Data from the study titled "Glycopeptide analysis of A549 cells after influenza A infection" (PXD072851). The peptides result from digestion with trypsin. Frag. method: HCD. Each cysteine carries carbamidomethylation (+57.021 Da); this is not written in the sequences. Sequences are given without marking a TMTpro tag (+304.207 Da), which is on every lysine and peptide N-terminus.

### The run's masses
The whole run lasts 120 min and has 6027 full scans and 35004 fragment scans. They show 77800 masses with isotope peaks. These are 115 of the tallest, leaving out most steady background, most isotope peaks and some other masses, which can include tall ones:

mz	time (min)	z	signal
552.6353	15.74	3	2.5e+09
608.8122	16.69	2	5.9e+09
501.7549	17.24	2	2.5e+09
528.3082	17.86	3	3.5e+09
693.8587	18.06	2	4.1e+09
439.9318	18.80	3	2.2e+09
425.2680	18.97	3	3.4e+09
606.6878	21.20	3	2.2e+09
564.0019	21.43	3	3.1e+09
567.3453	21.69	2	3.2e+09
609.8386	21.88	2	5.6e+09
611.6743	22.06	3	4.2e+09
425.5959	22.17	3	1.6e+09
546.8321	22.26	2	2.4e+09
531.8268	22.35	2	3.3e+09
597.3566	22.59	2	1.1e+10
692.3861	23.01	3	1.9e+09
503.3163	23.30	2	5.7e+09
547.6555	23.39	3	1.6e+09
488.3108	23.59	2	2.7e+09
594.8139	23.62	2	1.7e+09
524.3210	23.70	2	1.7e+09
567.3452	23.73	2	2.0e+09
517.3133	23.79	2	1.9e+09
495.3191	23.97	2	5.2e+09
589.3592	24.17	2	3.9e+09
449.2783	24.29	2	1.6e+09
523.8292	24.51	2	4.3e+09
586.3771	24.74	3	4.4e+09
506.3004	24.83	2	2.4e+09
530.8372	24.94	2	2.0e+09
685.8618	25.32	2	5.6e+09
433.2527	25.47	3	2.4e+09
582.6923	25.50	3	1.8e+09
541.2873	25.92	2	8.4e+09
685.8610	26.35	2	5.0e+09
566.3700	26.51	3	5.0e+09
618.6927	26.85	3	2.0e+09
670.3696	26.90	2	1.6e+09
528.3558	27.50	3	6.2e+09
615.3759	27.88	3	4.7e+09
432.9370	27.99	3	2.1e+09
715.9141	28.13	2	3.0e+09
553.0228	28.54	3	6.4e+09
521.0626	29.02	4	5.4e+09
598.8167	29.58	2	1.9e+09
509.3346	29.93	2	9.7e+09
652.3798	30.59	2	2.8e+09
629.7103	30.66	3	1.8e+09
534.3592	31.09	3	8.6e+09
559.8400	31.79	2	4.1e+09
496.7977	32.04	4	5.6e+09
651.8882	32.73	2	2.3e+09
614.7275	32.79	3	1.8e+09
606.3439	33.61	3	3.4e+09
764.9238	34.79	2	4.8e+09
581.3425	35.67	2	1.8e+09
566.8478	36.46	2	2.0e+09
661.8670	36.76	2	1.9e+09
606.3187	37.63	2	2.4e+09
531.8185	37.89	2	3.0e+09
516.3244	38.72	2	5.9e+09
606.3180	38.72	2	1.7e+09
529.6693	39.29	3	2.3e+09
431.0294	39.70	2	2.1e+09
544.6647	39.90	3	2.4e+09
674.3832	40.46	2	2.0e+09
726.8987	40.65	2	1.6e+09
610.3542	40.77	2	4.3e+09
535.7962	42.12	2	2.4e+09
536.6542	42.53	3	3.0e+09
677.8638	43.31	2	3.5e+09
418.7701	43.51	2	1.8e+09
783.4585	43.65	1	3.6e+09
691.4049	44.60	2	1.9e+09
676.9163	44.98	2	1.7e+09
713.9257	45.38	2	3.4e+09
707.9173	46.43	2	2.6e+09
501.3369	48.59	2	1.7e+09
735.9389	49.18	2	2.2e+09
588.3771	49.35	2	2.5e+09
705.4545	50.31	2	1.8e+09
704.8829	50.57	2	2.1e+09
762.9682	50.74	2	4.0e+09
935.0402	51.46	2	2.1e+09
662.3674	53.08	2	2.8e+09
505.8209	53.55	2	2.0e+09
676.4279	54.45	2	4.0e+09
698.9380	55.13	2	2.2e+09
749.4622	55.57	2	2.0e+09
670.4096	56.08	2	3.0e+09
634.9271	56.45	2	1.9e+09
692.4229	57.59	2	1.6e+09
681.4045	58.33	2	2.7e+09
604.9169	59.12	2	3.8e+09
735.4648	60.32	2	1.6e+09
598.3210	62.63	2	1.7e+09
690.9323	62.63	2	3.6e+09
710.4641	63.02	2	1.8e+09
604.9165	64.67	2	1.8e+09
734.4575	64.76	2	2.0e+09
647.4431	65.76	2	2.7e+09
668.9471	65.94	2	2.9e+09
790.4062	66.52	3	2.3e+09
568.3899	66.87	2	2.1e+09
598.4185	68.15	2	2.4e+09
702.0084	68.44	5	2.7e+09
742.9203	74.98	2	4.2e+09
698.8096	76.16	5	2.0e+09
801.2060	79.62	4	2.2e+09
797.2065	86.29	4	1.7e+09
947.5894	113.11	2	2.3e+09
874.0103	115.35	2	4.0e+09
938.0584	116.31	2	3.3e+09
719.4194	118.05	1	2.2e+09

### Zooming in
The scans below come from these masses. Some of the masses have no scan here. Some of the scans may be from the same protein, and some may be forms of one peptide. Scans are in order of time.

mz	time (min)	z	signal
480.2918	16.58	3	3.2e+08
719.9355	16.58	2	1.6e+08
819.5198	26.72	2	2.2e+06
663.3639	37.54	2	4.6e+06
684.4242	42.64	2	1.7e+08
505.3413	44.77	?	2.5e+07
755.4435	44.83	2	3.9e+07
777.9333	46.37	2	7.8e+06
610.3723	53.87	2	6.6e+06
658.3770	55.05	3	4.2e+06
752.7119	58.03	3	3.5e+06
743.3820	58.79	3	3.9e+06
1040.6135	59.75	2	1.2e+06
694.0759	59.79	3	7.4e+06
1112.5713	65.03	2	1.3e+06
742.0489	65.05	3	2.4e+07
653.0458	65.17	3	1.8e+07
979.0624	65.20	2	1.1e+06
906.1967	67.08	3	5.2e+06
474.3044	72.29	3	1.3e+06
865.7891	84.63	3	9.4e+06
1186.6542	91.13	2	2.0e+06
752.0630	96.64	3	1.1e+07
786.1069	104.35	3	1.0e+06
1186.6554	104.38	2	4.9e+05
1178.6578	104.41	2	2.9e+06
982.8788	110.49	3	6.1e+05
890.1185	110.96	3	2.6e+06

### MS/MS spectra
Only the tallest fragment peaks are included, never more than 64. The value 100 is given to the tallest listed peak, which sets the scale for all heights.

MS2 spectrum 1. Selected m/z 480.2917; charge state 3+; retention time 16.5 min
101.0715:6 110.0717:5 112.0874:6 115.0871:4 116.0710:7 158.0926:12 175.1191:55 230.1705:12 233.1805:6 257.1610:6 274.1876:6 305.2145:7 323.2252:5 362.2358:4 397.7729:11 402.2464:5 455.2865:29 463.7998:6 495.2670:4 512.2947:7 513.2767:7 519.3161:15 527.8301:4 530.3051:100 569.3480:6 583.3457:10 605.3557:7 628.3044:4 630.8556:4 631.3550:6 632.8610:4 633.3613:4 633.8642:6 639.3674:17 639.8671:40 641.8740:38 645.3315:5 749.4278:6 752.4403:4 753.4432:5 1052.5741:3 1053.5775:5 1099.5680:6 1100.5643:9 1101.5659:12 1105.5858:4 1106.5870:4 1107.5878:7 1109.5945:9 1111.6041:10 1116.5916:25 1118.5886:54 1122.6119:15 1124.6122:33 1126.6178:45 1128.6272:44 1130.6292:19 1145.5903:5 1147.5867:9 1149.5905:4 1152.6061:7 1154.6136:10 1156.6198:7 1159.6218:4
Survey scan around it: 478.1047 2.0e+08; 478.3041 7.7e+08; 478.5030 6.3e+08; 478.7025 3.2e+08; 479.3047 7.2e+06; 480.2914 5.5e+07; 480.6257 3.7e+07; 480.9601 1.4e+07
Shortlist:
#1 GKDQQVR [firm]
Assignments: y4 = 530.31 | y1 = 175.12 | b3²⁺ = 455.29 | b4²⁺ = 519.32 | y1-NH3 = 158.09 | b2²⁺ = 397.77 | b5²⁺ = 583.35 | y4-H2O = 512.29 | cleaved tag = 305.21 | y4-NH3 = 513.28 | Imm-Q = 101.07 | y2 = 274.19 | Imm-R-NH3 = 112.09 | y2-NH3 = 257.16 | y5 = 645.33 | y3 = 402.25 | y5-NH3 = 628.30 | b1 = 362.24

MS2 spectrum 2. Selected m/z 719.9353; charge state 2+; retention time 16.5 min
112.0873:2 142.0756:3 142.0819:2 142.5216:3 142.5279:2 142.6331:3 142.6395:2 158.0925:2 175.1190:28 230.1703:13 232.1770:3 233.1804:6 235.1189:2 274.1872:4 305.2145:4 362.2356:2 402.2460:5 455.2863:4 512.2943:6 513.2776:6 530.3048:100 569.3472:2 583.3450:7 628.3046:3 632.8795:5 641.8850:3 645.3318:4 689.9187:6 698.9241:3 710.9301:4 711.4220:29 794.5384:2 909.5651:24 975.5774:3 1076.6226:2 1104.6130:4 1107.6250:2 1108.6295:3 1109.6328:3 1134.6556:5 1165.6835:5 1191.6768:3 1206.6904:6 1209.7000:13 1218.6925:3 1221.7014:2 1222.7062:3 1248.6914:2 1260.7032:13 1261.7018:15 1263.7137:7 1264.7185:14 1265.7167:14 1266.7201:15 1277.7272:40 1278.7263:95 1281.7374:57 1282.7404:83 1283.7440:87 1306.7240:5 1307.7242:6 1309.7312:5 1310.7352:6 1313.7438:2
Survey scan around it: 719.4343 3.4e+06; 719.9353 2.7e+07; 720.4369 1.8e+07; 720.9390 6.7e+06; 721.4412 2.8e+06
Same neutral mass as scan 1, in a different charge state and at about the same time. Shared peaks include that scan's b1, b5²⁺, y1, y2, y3, y4 and y5.
Shortlist:
#1 GKDQQVR [firm]
Assignments: y4 = 530.30 | p-NH3²⁺ = 711.42 | y1 = 175.12 | b3 = 909.57 | b5²⁺ = 583.35 | y4-H2O = 512.29 | y4-NH3 = 513.28 | y3 = 402.25 | b6²⁺ = 632.88 | b5 = 1165.68 | y5 = 645.33 | p-H2O²⁺ = 710.93 | y2 = 274.19 | cleaved tag = 305.21 | y5-NH3 = 628.30 | b1 = 362.24 | Imm-R-NH3 = 112.09 | y1-NH3 = 158.09 | b2 = 794.54

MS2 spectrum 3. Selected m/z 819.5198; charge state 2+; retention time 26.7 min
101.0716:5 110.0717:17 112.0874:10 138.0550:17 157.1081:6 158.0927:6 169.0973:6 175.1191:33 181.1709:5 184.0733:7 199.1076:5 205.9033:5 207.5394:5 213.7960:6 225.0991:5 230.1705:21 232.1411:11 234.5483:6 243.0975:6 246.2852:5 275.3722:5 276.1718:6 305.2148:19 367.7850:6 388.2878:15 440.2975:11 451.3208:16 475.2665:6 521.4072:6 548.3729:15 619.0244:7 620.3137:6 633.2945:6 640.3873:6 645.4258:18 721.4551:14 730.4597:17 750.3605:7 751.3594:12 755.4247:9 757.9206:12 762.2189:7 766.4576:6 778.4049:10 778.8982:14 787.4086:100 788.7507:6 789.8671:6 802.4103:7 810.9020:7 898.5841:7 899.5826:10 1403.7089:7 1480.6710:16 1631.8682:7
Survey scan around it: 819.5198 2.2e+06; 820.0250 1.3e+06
Shortlist: no peptide assigned

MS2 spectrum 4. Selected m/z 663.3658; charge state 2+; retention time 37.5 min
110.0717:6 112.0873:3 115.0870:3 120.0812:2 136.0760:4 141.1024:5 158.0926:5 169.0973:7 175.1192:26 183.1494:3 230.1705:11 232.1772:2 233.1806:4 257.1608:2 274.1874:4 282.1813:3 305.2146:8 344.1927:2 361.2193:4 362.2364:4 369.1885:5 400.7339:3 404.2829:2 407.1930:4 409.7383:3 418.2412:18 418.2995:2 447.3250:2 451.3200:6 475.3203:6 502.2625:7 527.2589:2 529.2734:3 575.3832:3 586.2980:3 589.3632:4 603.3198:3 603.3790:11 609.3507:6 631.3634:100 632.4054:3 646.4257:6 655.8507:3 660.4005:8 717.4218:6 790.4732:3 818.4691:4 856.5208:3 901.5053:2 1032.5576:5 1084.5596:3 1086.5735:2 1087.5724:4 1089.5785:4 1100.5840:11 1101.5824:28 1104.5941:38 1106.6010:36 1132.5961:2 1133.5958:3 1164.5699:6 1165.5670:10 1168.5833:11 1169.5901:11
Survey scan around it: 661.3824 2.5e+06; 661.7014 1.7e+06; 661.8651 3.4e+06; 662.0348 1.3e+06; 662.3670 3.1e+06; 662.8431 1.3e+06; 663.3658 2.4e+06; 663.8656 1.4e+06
Shortlist:
#1 GLQNTM[+15.9949]SVR [firm]
Assignments: p-CH4SO²⁺ = 631.36 | y1 = 175.12 | b3 = 603.38 | cleaved tag = 305.21 | b4 = 717.42 | b2 = 475.32 | y1-NH3 = 158.09 | b1 = 362.24 | y2 = 274.19 | y3 = 361.22 | b5 = 818.47 | Imm-R-NH3 = 112.09 | a3 = 575.38 | a5 = 790.47 | b8-H2O = 1133.60 | b6-CH4SO = 901.51 | y3-NH3 = 344.19 | a2 = 447.33 | y2-NH3 = 257.16

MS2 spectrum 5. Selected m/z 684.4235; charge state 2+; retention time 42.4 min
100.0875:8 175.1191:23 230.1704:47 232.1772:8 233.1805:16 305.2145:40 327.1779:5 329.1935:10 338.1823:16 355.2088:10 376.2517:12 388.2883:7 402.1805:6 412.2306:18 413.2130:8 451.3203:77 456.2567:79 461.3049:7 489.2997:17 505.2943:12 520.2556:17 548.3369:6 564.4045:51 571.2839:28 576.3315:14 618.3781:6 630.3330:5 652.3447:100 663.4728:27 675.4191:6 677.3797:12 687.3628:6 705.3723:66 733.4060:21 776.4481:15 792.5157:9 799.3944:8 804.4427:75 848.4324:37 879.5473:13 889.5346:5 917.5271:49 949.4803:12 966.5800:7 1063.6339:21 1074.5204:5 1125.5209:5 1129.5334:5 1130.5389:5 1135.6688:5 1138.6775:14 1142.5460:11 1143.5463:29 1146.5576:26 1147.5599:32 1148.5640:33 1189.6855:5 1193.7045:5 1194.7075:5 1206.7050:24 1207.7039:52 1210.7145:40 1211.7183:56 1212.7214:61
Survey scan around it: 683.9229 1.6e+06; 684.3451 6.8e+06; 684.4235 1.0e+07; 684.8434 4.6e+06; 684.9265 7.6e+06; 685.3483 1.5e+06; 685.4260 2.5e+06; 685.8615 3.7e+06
Shortlist:
#1 PSSEVIK [good]
Assignments: y1 = 451.32 | b5 = 804.44 | b4 = 705.37 | y2 = 564.40 | b6 = 917.53 | cleaved tag = 305.21 | y3 = 663.47 | b2 = 489.30 | a5 = 776.45 | b3 = 576.33 | y5 = 879.55 | a4 = 677.38 | y4 = 792.52 | y6 = 966.58 | a2 = 461.30 | a3 = 548.34 | b4-H2O = 687.36 | p-H2O²⁺ = 675.42 | a6 = 889.53
Apparently also in the isolation window: AELDDTPM[+15.9949]R, 2+, precursor 684.34. Ions: y1 = 175.12 | b2 = 505.29 | y4 = 520.26 | b3 = 618.38 | b4 = 733.41 | b5 = 848.43 | b6 = 949.48

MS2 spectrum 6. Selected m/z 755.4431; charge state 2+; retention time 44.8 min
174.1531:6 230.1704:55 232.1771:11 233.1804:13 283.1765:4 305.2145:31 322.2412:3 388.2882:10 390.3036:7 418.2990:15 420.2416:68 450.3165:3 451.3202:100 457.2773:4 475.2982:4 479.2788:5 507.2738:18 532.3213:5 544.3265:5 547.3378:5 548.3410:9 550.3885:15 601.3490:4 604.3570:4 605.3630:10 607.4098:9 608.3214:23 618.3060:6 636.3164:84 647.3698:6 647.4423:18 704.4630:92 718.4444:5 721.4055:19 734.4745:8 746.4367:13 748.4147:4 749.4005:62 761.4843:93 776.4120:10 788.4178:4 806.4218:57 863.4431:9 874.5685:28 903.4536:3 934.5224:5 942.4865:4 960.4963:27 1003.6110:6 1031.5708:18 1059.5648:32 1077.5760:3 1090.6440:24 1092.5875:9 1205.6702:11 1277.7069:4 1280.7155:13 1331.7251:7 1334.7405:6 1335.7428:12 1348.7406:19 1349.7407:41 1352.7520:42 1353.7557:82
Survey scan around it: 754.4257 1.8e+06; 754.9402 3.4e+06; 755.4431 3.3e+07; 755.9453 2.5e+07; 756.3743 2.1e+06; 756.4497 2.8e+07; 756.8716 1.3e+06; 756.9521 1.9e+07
Shortlist:
#1 DSELGPGVK [firm]
Assignments: y1 = 451.32 | y5 = 761.48 | y4 = 704.46 | b3 = 636.32 | b1 = 420.24 | b4 = 749.40 | b5 = 806.42 | b8 = 1059.56 | cleaved tag = 305.21 | y6 = 874.57 | b7 = 960.50 | y8 = 1090.64 | a3 = 608.32 | a4 = 721.41 | b2 = 507.27 | a8 = 1031.57 | y2 = 550.39 | p-H2O²⁺ = 746.44 | y3 = 607.41 | b3-H2O = 618.31 | y7 = 1003.61 | a2 = 479.28 | b5-H2O = 788.42 | b7-H2O = 942.49

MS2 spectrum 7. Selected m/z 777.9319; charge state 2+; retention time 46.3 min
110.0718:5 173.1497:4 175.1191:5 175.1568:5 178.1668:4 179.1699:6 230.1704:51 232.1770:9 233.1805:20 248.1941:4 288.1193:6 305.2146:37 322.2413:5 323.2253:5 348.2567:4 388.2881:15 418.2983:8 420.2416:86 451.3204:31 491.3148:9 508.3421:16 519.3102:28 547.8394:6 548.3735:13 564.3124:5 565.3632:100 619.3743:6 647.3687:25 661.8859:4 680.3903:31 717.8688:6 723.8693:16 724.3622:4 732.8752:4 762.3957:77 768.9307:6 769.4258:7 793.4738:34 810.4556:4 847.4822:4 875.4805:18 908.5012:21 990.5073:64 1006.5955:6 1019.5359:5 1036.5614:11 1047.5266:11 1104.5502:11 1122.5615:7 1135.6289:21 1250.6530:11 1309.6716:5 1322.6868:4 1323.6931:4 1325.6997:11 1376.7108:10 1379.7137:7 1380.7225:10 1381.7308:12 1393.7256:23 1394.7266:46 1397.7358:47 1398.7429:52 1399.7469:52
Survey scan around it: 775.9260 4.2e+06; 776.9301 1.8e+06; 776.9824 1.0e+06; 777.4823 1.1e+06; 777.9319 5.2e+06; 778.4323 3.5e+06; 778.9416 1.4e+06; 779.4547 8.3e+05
Shortlist:
#1 DVQDLDGGK [good]
Assignments: y3 = 565.36 | b1 = 420.24 | b4 = 762.40 | b6 = 990.51 | cleaved tag = 305.21 | y5 = 793.47 | y1 = 451.32 | y4 = 680.39 | b2 = 519.31 | b3 = 647.37 | y8 = 1135.63 | y6 = 908.50 | b5 = 875.48 | y2 = 508.34 | b7 = 1047.53 | b8 = 1104.55 | y7 = 1036.56 | a2 = 491.31 | p-NH3²⁺ = 769.43 | p-H2O²⁺ = 768.93 | a3 = 619.37 | y7-NH3 = 1019.54 | a5 = 847.48

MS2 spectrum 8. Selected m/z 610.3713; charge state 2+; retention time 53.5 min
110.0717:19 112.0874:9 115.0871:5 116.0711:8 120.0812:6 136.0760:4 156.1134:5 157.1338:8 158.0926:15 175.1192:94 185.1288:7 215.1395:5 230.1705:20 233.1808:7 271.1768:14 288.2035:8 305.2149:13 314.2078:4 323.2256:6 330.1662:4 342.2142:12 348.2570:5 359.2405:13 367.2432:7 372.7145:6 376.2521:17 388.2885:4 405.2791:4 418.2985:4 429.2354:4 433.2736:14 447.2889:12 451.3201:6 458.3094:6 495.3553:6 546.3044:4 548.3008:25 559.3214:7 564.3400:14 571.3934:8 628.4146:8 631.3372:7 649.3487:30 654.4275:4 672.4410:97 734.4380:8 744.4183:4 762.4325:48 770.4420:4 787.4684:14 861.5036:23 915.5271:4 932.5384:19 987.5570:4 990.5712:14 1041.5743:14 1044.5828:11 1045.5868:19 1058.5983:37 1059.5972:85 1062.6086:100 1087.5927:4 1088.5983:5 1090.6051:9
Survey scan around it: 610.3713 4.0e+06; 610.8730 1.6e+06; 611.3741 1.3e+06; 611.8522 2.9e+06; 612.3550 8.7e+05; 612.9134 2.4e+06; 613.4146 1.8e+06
Shortlist:
#1 QDTLVALR [firm]
Assignments: y6 = 672.44 | y1 = 175.12 | b4 = 762.43 | b3 = 649.35 | b2 = 548.30 | b5 = 861.50 | b6 = 932.54 | y1-NH3 = 158.09 | y7 = 787.47 | y2-NH3 = 271.18 | b1 = 433.27 | cleaved tag = 305.21 | y3 = 359.24 | y3-NH3 = 342.21 | Imm-R-NH3 = 112.09 | a4 = 734.44 | y5 = 571.39 | internal AL-CO = 157.13 | y2 = 288.20 | internal AL = 185.13 | b3-H2O = 631.34 | y4 = 458.31 | internal TL = 215.14 | internal DTL = 330.17 | y7-NH3 = 770.44 | a1 = 405.28 | internal TLV = 314.21 | b4-H2O = 744.42 | y6-H2O = 654.43 | internal DTLV = 429.24

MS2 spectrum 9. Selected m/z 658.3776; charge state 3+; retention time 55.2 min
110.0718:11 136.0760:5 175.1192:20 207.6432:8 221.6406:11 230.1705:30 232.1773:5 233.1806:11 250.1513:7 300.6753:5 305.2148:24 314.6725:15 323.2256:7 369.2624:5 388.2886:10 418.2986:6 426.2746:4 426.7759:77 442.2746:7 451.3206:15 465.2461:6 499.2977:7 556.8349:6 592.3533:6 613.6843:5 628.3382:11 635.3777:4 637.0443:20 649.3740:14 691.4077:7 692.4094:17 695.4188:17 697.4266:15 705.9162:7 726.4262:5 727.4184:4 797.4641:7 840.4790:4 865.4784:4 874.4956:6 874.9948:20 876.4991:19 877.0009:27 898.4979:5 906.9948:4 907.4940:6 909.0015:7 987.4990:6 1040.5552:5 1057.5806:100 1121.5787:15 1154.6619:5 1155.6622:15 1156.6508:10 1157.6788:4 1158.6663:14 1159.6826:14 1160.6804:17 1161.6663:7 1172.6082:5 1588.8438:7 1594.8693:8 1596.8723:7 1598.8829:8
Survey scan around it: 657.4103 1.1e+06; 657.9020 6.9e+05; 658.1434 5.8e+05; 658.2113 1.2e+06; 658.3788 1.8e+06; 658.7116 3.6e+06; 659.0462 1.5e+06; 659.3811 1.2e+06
Shortlist:
#1 KDPYANLM[+15.9949]LQR [firm]
Assignments: y9-CH4SO = 1057.58 | b2²⁺ = 426.78 | cleaved tag = 305.21 | y1 = 175.12 | p-CH4SO³⁺ = 637.04 | y9 = 1121.58 | b6²⁺ = 649.37 | y4-CH4SO = 499.30 | y7-CH4SO = 797.46 | b7²⁺ = 705.92 | b4²⁺ = 556.83 | b5²⁺ = 592.35 | y6-CH4SO = 726.43 | Imm-Y = 136.08 | y10-CH4SO = 1172.61 | b1²⁺ = 369.26

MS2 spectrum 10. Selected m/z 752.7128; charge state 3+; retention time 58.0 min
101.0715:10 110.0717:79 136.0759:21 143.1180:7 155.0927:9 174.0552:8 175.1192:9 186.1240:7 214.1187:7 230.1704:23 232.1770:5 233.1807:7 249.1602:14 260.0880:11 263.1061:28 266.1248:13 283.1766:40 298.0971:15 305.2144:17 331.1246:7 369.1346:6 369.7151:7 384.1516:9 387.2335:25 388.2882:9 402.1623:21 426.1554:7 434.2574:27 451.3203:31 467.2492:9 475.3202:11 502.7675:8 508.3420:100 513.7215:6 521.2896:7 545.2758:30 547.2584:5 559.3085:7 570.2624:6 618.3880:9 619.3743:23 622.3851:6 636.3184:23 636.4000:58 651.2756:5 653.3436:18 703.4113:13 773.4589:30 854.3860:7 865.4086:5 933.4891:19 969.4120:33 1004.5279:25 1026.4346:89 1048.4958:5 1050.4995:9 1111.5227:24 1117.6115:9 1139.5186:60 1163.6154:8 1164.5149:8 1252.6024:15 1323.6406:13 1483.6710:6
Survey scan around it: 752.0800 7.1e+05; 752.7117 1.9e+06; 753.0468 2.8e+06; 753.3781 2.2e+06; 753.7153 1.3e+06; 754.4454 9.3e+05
Shortlist:
#1 ESDW[+31.9898]DGIIACHQGK [good]
Assignments: y2 = 508.34 | b6 = 1026.43 | Imm-H = 110.07 | b7 = 1139.52 | y3 = 636.40 | b5 = 969.41 | y1 = 451.32 | y4 = 773.46 | b1 = 434.26 | y4²⁺ = 387.23 | y6 = 1004.53 | a7 = 1111.52 | b3 = 636.32 | y3-NH3 = 619.37 | y5 = 933.49 | cleaved tag = 305.21 | b8 = 1252.60 | internal CH = 298.10 | internal HQ = 266.12 | b9 = 1323.64 | Imm-Q = 101.07 | y5²⁺ = 467.25 | y7 = 1117.61 | y3-H2O = 618.39 | y6²⁺ = 502.77 | b4 = 854.39 | internal CHQ = 426.16 | b2 = 521.29 | y7²⁺ = 559.31 | b10 = 1483.67 | internal ACH = 369.13

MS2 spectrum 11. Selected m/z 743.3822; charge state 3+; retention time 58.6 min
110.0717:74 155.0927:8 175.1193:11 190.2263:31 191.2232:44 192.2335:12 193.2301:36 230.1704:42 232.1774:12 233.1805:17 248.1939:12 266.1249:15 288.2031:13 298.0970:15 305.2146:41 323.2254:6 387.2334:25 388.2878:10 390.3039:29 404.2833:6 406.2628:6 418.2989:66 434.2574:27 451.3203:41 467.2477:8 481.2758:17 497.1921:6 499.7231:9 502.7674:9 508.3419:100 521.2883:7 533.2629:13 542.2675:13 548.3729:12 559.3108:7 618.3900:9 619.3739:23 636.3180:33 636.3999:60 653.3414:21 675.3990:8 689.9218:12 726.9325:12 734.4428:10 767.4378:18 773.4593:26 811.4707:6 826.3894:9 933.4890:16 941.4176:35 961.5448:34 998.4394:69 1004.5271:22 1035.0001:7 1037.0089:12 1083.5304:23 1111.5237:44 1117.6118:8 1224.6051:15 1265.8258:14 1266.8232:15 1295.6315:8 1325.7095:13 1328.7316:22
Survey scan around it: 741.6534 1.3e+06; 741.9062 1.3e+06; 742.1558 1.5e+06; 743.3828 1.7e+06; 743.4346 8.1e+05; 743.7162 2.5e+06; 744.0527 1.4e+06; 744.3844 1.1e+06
Compared with scan 10, this peptide measures about 27.99 Da lighter. Shared peaks include scan 10's y4, y4²⁺, y5, y5²⁺, y6, y6²⁺, y7 and y7²⁺. Moved by the same mass: that scan's b4 to 826.39, b5 to 941.42, b6 to 998.44, b7 to 1111.52, b8 to 1224.61.
Shortlist:
#1 ESDW[+3.9949]DGIIACHQGK [good]
Assignments: y2 = 508.34 | Imm-H = 110.07 | b6 = 998.44 | y3 = 636.40 | b7 = 1111.52 | y1 = 451.32 | cleaved tag = 305.21 | b5 = 941.42 | b3 = 636.32 | b1 = 434.26 | y4 = 773.46 | y4²⁺ = 387.23 | y3-NH3 = 619.37 | a7 = 1083.53 | y6 = 1004.53 | y5 = 933.49 | internal CH = 298.10 | b8 = 1224.61 | internal HQ = 266.12 | y6²⁺ = 502.77 | b4 = 826.39 | y3-H2O = 618.39 | y7 = 1117.61 | y5²⁺ = 467.25 | y7²⁺ = 559.31 | b2 = 521.29 | a1 = 406.26 | internal ACHQ = 497.19

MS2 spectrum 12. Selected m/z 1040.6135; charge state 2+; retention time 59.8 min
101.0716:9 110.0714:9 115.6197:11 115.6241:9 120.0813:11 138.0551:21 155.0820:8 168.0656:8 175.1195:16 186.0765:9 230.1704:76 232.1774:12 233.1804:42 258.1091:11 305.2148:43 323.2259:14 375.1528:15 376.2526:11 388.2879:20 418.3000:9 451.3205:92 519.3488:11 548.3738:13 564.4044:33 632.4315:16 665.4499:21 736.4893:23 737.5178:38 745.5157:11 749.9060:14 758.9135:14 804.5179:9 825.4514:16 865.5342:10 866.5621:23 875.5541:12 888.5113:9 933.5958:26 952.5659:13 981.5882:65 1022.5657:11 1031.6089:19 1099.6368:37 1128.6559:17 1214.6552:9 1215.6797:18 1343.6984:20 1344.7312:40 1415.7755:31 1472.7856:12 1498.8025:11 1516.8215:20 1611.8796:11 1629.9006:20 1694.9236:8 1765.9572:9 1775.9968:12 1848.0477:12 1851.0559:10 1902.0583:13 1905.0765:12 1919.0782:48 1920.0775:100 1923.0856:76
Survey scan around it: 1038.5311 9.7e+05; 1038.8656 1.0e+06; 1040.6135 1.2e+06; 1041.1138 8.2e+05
Shortlist:
#1 KEDFSEATLK [firm]
Assignments: y1 = 451.32 | b3 = 981.59 | cleaved tag = 305.21 | b6 = 1344.73 | b1 = 737.52 | y7 = 1099.64 | y2 = 564.40 | b7 = 1415.78 | y4 = 736.49 | b2 = 866.56 | y3 = 665.45 | y9 = 1343.70 | b9 = 1629.90 | b8 = 1516.82 | p-H2O²⁺ = 1031.61 | b5 = 1215.68 | b4 = 1128.66 | b8-H2O²⁺ = 749.91 | b8²⁺ = 758.91 | y6 = 952.57 | Imm-F = 120.08 | b8-H2O = 1498.80 | b9-H2O = 1611.88 | y5 = 865.53 | y8 = 1214.66

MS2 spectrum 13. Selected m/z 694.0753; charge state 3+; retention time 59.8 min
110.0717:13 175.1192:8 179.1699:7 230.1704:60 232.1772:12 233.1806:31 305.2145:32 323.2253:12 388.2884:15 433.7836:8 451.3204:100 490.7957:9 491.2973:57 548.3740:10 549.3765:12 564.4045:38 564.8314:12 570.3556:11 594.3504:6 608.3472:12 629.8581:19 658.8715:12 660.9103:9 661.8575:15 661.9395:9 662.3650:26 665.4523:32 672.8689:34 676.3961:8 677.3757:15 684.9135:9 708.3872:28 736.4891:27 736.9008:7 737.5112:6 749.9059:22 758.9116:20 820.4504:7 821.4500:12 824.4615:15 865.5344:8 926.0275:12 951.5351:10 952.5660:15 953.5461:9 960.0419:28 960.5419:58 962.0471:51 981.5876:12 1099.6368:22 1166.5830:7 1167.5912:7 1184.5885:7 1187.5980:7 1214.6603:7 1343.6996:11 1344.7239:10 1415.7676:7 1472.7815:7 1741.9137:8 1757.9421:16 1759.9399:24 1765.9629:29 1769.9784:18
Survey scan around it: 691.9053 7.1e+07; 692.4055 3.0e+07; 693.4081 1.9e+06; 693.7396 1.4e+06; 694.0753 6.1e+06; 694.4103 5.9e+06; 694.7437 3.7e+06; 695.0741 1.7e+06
Same neutral mass as scan 12, in a different charge state and at about the same time. The peaks in common include scan 12's y2, y3, y4, y5, y6, y7, y8 and y9.
Shortlist:
#1 KEDFSEATLK [firm]
Assignments: y1 = 451.32 | b3²⁺ = 491.30 | y2 = 564.40 | b6²⁺ = 672.87 | y3 = 665.45 | cleaved tag = 305.21 | b7²⁺ = 708.39 | y4 = 736.49 | b8-H2O²⁺ = 749.91 | y7 = 1099.64 | b8²⁺ = 758.91 | y6 = 952.57 | b3 = 981.59 | b5²⁺ = 608.35 | b4²⁺ = 564.83 | y9 = 1343.70 | b6 = 1344.72 | y5 = 865.53 | b2²⁺ = 433.78 | y8 = 1214.66 | b7 = 1415.77 | b1 = 737.51

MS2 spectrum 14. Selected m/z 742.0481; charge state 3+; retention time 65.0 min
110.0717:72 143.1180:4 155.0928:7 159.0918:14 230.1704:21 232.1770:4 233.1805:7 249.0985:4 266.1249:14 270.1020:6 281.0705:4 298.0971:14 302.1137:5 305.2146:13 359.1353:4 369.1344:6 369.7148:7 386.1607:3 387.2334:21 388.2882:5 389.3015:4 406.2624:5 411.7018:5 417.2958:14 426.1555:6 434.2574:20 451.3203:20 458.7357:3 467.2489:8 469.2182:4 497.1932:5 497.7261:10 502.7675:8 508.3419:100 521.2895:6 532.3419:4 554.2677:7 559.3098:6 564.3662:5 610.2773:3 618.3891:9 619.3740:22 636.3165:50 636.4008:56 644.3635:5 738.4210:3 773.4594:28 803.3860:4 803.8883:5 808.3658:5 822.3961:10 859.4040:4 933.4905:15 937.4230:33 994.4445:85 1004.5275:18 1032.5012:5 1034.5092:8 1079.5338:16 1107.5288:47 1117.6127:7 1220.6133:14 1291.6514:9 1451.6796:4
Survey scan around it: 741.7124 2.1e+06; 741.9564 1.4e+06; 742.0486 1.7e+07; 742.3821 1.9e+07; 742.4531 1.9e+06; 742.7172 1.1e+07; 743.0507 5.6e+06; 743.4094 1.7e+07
Against scan 11, this peptide measures about 4.00 Da lighter. Shared peaks include scan 11's y4, y4²⁺, y5, y5²⁺, y6, y6²⁺, y7 and y7²⁺. Shifted by that mass: scan 11's b4 to 822.40, b5 to 937.42, b6 to 994.44, b7 to 1107.53, b8 to 1220.61.
Shortlist:
#1 ESDWDGIIACHQGK [firm]
Assignments: y2 = 508.34 | b6 = 994.44 | Imm-H = 110.07 | y3 = 636.40 | b3 = 636.32 | b7 = 1107.53 | b5 = 937.42 | y4 = 773.46 | y3-NH3 = 619.37 | y4²⁺ = 387.23 | b1 = 434.26 | y1 = 451.32 | y6 = 1004.53 | a7 = 1079.53 | y5 = 933.49 | internal CH = 298.10 | Imm-W = 159.09 | b8 = 1220.61 | internal HQ = 266.12 | cleaved tag = 305.21 | b4 = 822.40 | b9 = 1291.65 | y3-H2O = 618.39 | y5²⁺ = 467.25 | y6²⁺ = 502.77 | y7 = 1117.61 | internal CHQ = 426.16 | internal ACH = 369.13 | b2 = 521.29 | y7²⁺ = 559.31 | internal CH-CO = 270.10 | y9²⁺ = 644.36 | a1 = 406.26 | internal DW = 302.11 | internal ACHQ = 497.19 | b10 = 1451.68 | internal WDG = 359.14 | y5-NH3²⁺ = 458.74

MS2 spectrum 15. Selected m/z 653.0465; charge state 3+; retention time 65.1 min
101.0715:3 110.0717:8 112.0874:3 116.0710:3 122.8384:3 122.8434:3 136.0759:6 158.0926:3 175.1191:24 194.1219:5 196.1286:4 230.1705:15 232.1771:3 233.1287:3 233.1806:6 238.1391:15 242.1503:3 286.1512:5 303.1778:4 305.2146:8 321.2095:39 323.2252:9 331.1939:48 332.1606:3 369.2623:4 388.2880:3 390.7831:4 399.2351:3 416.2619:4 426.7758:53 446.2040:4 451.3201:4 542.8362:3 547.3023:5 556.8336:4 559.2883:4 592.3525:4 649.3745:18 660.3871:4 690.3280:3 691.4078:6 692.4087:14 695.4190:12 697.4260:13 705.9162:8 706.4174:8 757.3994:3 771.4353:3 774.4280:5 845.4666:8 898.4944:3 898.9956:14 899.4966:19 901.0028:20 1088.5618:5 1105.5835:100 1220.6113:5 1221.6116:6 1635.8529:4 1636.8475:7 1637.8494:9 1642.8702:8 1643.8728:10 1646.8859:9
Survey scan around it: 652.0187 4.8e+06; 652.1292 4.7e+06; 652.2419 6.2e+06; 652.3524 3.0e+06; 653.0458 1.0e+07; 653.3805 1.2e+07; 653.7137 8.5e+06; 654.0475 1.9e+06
Against scan 9, this peptide measures about 15.99 Da lighter. Recurring here: scan 9's b1²⁺, b2²⁺, b4²⁺, b5²⁺, b6²⁺, b7²⁺ and y1. Moved by the same mass: that scan's y9 to 1105.58.
Shortlist:
#1 KDPYANLMLQR [firm]
Assignments: y9 = 1105.58 | b2²⁺ = 426.78 | y1 = 175.12 | b6²⁺ = 649.37 | cleaved tag = 305.21 | b7²⁺ = 705.92 | b7²⁺+i = 706.42 | y7 = 845.47 | Imm-Y = 136.08 | y10+i = 1221.61 | y9-NH3 = 1088.56 | y6 = 774.43 | y2-NH3 = 286.15 | y10 = 1220.61 | y4 = 547.30 | internal PYAN = 446.20 | internal PYANL = 559.29 | y2 = 303.18 | b5²⁺ = 592.35 | b1²⁺ = 369.26 | y5 = 660.39 | b4²⁺ = 556.83 | y3 = 416.26 | y1-NH3 = 158.09 | b8²⁺ = 771.44 | internal LQ = 242.15 | y3-NH3 = 399.24 | Imm-R-NH3 = 112.09 | internal PYA = 332.16 | y6-NH3 = 757.40 | internal PYANLM = 690.33 | Imm-Q = 101.07

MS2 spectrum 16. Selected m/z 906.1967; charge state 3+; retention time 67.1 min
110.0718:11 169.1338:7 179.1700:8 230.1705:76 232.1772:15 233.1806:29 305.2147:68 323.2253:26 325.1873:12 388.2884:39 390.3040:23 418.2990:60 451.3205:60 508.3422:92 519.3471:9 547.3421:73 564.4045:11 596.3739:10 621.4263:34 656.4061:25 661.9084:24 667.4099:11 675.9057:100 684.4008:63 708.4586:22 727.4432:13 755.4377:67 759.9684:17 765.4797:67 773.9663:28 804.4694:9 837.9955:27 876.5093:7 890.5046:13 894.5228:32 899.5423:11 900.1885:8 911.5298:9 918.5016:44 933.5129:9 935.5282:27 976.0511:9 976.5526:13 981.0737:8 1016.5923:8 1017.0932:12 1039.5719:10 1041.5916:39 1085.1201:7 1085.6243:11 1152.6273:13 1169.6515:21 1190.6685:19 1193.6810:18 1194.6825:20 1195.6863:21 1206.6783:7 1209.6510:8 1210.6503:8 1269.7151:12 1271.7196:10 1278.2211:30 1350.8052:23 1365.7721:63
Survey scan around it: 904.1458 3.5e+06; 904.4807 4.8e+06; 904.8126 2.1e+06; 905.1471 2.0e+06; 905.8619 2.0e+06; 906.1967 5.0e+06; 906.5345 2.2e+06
Shortlist:
#1 LEHAYKPVQFEGSLGK with an M+1 precursor [firm]
Assignments: b6²⁺ = 675.91 | y2 = 508.34 | b2 = 547.34 | cleaved tag = 305.21 | y5 = 765.48 | b4 = 755.44 | b3 = 684.40 | y10 = 1365.77 | y1 = 451.32 | b1 = 418.30 | b5 = 918.50 | y7 = 1041.59 | y3 = 621.43 | y6 = 894.52 | b8²⁺ = 773.97 | b9²⁺ = 838.00 | a3 = 656.41 | a1 = 390.30 | b6 = 1350.81 | y4 = 708.46 | y8 = 1169.65 | b11²⁺+i = 976.55 | a5 = 890.50 | a4 = 727.44 | y8-NH3 = 1152.63 | internal PVQ = 325.19 | y13²⁺+i = 1017.09 | internal AYK = 667.41 | Imm-H = 110.07 | y11²⁺ = 899.54 | y14²⁺+i = 1085.62 | internal YK = 596.37 | b13-NH3²⁺ = 1039.57 | b10²⁺ = 911.53 | a2 = 519.35 | b11²⁺ = 976.05 | internal HAYK = 804.47 | y13²⁺ = 1016.59 | p-NH3³⁺ = 900.19 | y12²⁺ = 981.07 | y14²⁺ = 1085.12 | y6-H2O = 876.51

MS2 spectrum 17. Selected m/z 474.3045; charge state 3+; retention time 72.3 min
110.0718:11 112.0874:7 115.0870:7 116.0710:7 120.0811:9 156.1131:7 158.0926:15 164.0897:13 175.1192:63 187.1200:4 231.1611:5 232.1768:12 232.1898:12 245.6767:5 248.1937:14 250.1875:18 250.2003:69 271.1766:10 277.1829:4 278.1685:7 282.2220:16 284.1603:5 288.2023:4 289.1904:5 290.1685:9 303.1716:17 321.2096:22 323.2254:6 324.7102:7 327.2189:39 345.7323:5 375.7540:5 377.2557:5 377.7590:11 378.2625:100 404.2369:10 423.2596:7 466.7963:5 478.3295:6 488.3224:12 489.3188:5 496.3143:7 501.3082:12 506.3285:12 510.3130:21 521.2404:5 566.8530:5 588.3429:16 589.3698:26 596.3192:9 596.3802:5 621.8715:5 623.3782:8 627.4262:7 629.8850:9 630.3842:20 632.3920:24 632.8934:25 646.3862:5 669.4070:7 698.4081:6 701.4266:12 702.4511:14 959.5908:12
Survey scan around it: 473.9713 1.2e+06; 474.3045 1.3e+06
Shortlist:
#1 RGSLITSLLR with an M+1 precursor [firm]
Assignments: y1 = 175.12 | y5 = 589.37 | b7²⁺ = 510.31 | b3-NH3 = 588.34 | y1-NH3 = 158.09 | y6 = 702.45 | y9 = 959.59 | b4-NH3 = 701.43 | y4 = 488.32 | b2-NH3 = 501.31 | y2-NH3 = 271.18 | Imm-R-NH3 = 112.09 | b1²⁺ = 231.16 | b8²⁺ = 566.85 | b6²⁺ = 466.80 | y2 = 288.20

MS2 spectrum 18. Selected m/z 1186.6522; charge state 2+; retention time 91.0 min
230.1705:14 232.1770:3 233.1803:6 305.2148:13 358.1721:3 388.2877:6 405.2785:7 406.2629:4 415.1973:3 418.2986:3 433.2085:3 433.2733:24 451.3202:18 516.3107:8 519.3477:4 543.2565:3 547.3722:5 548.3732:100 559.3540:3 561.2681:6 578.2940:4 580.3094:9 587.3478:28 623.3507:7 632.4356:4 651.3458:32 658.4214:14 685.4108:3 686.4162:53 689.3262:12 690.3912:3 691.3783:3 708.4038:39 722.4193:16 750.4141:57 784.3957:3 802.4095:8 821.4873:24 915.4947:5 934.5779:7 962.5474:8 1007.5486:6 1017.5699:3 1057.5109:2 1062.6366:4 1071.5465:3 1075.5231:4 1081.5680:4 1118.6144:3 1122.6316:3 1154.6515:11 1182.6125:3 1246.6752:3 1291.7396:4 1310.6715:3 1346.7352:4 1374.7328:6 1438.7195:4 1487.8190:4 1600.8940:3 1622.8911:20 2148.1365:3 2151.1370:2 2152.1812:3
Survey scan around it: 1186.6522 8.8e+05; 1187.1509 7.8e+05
Shortlist:
#1 QM[+15.9949]AVPSFTQQILCPK [firm]
Assignments: y2 = 548.37 | b4 = 750.41 | b4-CH4SO = 686.42 | y3 = 708.40 | b3 = 651.35 | b3-CH4SO = 587.35 | y4 = 821.49 | b1 = 433.27 | y11 = 1622.89 | y1 = 451.32 | a4 = 722.42 | cleaved tag = 305.21 | internal PSFTQQ = 689.33 | p-CH4SO²⁺ = 1154.65 | b2 = 580.31 | b2-CH4SO = 516.31 | y5 = 934.58 | a3 = 623.35 | a1 = 405.28 | b10-CH4SO = 1374.73 | internal PSFTQ = 561.27 | b11-CH4SO = 1487.82 | b7 = 1081.57 | y8 = 1291.74 | y6 = 1062.64 | b12-CH4SO = 1600.89 | b9 = 1310.67 | internal PSFT = 433.21 | b9-CH4SO = 1246.68 | b7-CH4SO = 1017.57 | b8-CH4SO = 1118.61 | y3-NH3 = 691.38 | b8 = 1182.61 | y3-H2O = 690.39 | internal TQQ = 358.17

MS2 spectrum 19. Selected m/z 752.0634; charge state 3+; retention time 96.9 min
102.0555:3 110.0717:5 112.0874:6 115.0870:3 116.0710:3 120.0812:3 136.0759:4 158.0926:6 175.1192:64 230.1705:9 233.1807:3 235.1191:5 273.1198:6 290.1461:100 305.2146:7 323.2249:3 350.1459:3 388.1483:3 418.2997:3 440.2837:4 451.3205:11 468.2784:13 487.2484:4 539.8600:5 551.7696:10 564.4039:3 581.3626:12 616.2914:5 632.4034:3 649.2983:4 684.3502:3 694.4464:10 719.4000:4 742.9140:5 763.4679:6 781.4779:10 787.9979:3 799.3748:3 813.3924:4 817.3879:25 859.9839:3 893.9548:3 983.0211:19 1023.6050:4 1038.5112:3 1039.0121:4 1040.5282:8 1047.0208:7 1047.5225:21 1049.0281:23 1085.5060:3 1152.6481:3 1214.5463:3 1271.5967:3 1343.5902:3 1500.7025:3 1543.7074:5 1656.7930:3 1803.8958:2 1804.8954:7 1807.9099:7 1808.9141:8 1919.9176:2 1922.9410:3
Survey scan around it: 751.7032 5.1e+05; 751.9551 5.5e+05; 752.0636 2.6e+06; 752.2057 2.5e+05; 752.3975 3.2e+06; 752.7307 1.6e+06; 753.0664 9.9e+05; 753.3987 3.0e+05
Shortlist:
#1 YLLSLEEERPALMDDR [firm]
Assignments: y2 = 290.15 | y1 = 175.12 | y7 = 817.39 | b14²⁺ = 983.02 | b1 = 468.28 | b2 = 581.36 | b3 = 694.45 | b4 = 781.48 | y9²⁺ = 551.77 | b15²⁺ = 1040.53 | cleaved tag = 305.21 | y2-NH3 = 273.12 | Imm-R-NH3 = 112.09 | b4-H2O = 763.47 | y1-NH3 = 158.09 | y13-NH3 = 1543.71 | y10²⁺ = 616.29 | b6 = 1023.61 | y8²⁺ = 487.25 | b9²⁺ = 719.40 | Imm-Y = 136.08 | y5 = 649.30 | a1 = 440.28 | y15²⁺ = 893.95 | y11-NH3 = 1343.59 | Imm-E = 102.06 | b7 = 1152.65 | y10-NH3 = 1214.55 | y3-NH3 = 388.15 | y9-NH3 = 1085.51 | y7-H2O = 799.37 | b12²⁺ = 859.98 | y14-NH3 = 1656.79

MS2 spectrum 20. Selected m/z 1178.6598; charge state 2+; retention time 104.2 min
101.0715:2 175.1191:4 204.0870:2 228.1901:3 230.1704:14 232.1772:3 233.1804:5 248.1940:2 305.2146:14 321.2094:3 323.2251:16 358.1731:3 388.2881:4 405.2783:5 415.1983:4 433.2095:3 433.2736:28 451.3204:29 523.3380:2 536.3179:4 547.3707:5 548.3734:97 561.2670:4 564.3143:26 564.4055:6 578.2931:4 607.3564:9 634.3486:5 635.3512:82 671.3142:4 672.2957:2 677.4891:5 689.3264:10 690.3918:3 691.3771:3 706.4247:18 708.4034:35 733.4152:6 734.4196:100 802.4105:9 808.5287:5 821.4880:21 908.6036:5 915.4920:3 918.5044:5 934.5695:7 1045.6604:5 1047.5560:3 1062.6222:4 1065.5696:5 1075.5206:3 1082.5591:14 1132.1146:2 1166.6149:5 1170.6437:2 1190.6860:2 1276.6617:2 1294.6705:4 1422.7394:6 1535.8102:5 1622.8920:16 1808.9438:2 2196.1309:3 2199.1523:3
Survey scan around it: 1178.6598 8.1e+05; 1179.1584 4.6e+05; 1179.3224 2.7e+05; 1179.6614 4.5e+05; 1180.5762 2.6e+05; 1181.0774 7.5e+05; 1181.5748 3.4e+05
Relative to scan 18, this peptide measures about 15.98 Da lighter. Shared peaks include that scan's b1, y1, y2, y3, y4, y5, y6 and y11. Moved by the same mass: that scan's b2 to 564.31, b3 to 635.35, b4 to 734.42, b7 to 1065.57, b8 to 1166.61.
Shortlist:
#1 QMAVPSFTQQILCPK [firm]
Assignments: b4 = 734.42 | y2 = 548.37 | b3 = 635.35 | y3 = 708.40 | y1 = 451.32 | b1 = 433.27 | b2 = 564.31 | y4 = 821.49 | a4 = 706.42 | y11 = 1622.89 | cleaved tag = 305.21 | internal PSFTQQ = 689.33 | a3 = 607.36 | y5 = 934.57 | b10 = 1422.74 | a1 = 405.28 | b6 = 918.50 | b11 = 1535.81 | b8 = 1166.61 | b7 = 1065.57 | a2 = 536.32 | y6 = 1062.62 | internal PSFTQ = 561.27 | b9 = 1294.67 | y3-NH3 = 691.38 | internal TQQ = 358.17 | internal PSFT = 433.21 | b7-H2O = 1047.56 | y3-H2O = 690.39 | Imm-Q = 101.07 | b13 = 1808.94 | y7 = 1190.69 | b9-H2O = 1276.66

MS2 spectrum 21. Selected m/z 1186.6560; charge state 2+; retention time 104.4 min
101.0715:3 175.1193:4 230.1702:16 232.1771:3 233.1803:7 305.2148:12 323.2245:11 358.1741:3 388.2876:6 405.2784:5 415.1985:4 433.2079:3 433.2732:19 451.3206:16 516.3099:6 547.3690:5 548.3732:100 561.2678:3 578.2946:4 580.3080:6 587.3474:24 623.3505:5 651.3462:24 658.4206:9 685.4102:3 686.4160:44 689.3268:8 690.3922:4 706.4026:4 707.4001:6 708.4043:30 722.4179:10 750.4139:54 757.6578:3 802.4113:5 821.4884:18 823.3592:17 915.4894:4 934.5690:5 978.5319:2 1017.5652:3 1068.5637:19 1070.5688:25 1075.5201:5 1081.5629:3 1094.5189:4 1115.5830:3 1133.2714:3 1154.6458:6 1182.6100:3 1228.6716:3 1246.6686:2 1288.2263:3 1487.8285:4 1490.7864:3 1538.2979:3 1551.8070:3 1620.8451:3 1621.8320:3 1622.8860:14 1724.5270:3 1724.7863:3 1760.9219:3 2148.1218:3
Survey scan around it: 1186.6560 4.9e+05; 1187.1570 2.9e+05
Same precursor as scan 18, but 13 min later. Shared peaks include that scan's b7, b8, y1, y2, y3, y4, y5 and y11.
Shortlist:
#1 QM[+15.9949]AVPSFTQQILCPK [firm]
Assignments: y2 = 548.37 | b4 = 750.41 | b4-CH4SO = 686.42 | y3 = 708.40 | b3-CH4SO = 587.35 | b3 = 651.35 | b1 = 433.27 | y4 = 821.49 | y1 = 451.32 | y11 = 1622.89 | cleaved tag = 305.21 | a4 = 722.42 | internal PSFTQQ = 689.33 | b2 = 580.31 | b2-CH4SO = 516.31 | p-CH4SO²⁺ = 1154.65 | a3 = 623.35 | y5 = 934.57 | a1 = 405.28 | internal M[+15.9949]AVP = 415.20 | y3-H2O = 690.39 | b7-CH4SO = 1017.57 | b13-CH4SO = 1760.92 | internal PSFTQ = 561.27 | internal PSFT = 433.21 | b8 = 1182.61 | internal TQQ = 358.17 | b7 = 1081.56 | b11 = 1551.81 | Imm-Q = 101.07 | b9-CH4SO = 1246.67

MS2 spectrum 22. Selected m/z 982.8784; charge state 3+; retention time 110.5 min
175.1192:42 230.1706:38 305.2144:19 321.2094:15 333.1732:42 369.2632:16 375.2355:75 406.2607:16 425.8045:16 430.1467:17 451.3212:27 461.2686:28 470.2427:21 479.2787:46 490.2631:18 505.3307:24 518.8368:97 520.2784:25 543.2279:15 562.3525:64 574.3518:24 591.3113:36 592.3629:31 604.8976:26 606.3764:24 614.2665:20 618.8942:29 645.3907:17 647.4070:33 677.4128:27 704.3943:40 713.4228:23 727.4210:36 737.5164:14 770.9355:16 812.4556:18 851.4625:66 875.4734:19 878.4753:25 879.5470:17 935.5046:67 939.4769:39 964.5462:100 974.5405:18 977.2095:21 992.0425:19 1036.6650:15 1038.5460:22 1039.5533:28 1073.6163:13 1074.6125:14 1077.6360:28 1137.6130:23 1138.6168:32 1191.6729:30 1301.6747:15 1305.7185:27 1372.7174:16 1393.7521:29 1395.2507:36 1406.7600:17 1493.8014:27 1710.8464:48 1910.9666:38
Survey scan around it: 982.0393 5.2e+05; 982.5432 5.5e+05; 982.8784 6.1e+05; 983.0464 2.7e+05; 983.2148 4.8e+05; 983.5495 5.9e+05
Shortlist:
#1 KIADSIGCSTNNILFLTDVTR [firm]
Assignments: y8 = 964.55 | b4²⁺ = 518.84 | y3 = 375.24 | b12²⁺ = 935.50 | y7 = 851.46 | b5²⁺ = 562.35 | y15 = 1710.85 | y1 = 175.12 | y6 = 704.39 | y17 = 1910.97 | b8²⁺ = 727.42 | y5 = 591.31 | b7²⁺ = 647.41 | y10 = 1191.67 | b6²⁺ = 618.89 | y9 = 1077.64 | y13 = 1493.80 | y11 = 1305.72 | b11²⁺ = 878.48 | p-NH3³⁺ = 977.21 | cleaved tag = 305.21 | b13²⁺ = 992.04 | b10-H2O²⁺ = 812.46 | y4 = 490.26 | y12 = 1406.76 | b1²⁺ = 369.26 | b2²⁺ = 425.80 | b9²⁺ = 770.94 | b4 = 1036.67 | b1 = 737.52

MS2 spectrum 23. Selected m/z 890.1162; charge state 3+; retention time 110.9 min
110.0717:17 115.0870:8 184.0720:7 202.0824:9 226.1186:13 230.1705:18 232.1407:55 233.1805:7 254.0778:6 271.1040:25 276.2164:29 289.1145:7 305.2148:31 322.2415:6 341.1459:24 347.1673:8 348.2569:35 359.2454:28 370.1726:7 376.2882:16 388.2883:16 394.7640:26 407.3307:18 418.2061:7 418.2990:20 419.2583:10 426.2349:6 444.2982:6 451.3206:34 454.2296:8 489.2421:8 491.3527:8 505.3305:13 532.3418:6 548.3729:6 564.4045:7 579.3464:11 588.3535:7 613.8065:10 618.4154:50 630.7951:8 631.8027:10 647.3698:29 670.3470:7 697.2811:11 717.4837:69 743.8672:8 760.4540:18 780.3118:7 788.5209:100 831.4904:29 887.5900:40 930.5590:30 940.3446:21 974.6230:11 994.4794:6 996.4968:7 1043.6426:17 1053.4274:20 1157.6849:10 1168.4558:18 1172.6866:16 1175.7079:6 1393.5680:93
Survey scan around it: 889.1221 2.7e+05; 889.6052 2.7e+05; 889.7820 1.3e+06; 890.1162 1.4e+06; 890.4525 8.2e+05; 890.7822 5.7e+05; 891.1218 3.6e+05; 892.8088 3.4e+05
Shortlist:
#1 LSLVAVSNSVPQDICCMAADGR with an M+1 precursor [firm]
Assignments: b5 = 788.52 | y12 = 1393.57 | b4 = 717.48 | y2 = 232.14 | b3 = 618.42 | b6 = 887.59 | cleaved tag = 305.21 | internal SNS-H2O = 271.10 | internal PQD = 341.15 | y8 = 940.34 | b1 = 418.30 | y9 = 1053.43 | y10 = 1168.46 | b2 = 505.33 | internal PQ = 226.12 | y12²⁺ = 697.28 | b7 = 974.62 | b9-H2O = 1157.68 | internal SN = 202.08 | y5 = 489.24 | y3 = 347.17 | internal PQDI = 454.23 | y7 = 780.31 | internal SNS = 289.11 | y4 = 418.21 | internal SN-H2O = 184.07

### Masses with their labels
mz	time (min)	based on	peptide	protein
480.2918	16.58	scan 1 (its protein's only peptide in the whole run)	GKDQQVR	BCAT2 (rests on one peptide)
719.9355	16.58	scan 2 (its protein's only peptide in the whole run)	GKDQQVR	BCAT2 (rests on one peptide)
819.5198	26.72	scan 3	not assigned	-
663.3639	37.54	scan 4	GLQNTM[+15.9949]SVR	WDR36
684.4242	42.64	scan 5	PSSEVIK	-
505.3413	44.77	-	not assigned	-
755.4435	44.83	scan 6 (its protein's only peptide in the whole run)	DSELGPGVK	FMNL1 (rests on one peptide)
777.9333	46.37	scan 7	DVQDLDGGK	RUFY1
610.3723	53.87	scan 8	QDTLVALR	RUFY1
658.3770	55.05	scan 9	KDPYANLM[+15.9949]LQR	PATL1
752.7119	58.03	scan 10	ESDW[+31.9898]DGIIACHQGK	WDR36
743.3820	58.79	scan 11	ESDW[+3.9949]DGIIACHQGK	WDR36
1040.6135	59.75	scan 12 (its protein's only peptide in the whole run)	KEDFSEATLK	TP53I3 (rests on one peptide)
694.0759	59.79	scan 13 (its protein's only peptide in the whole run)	KEDFSEATLK	TP53I3 (rests on one peptide)
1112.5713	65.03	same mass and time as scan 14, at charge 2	ESDWDGIIACHQGK	WDR36
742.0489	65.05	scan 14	ESDWDGIIACHQGK	WDR36
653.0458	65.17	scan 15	KDPYANLMLQR	PATL1
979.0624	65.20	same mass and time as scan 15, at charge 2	KDPYANLMLQR	PATL1
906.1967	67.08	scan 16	LEHAYKPVQFEGSLGK with an M+1 precursor	PATL1
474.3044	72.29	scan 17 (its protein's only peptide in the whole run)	RGSLITSLLR with an M+1 precursor	TP53I3 (rests on one peptide)
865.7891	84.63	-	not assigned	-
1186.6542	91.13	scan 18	QM[+15.9949]AVPSFTQQILCPK	PATL1
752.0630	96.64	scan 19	YLLSLEEERPALMDDR	PATL1
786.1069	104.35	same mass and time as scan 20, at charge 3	QMAVPSFTQQILCPK	PATL1
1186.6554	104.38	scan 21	QM[+15.9949]AVPSFTQQILCPK	PATL1
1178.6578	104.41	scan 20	QMAVPSFTQQILCPK	PATL1
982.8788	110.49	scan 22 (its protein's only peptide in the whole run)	KIADSIGCSTNNILFLTDVTR	ENOPH1 (rests on one peptide)
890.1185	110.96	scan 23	LSLVAVSNSVPQDICCMAADGR with an M+1 precursor	WDR36

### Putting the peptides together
- Scans 4, 10, 11, 14 and 23: 3 peptides of WD repeat-containing protein 36 (WDR36, Q8NI36). These scans cover residues 58-79, 376-384 and 398-411 of its 895 residues.
- Scans 7 and 8: 2 peptides of RUN and FYVE domain-containing protein 1 (RUFY1, Q96T51). These scans cover residues 288-296 and 446-453 of its 708 residues.
- Scans 9, 15, 16, 18, 19, 20 and 21: 4 peptides of Protein PAT1 homolog 1 (PATL1, Q86TB9). These scans cover residues 198-212, 398-408, 469-484 and 543-558 of its 770 residues.
- Scans 12, 13 and 17: 2 peptides of Quinone oxidoreductase PIG3 (TP53I3, Q53FA7). These scans cover residues 194-203 and 258-267 of its 332 residues.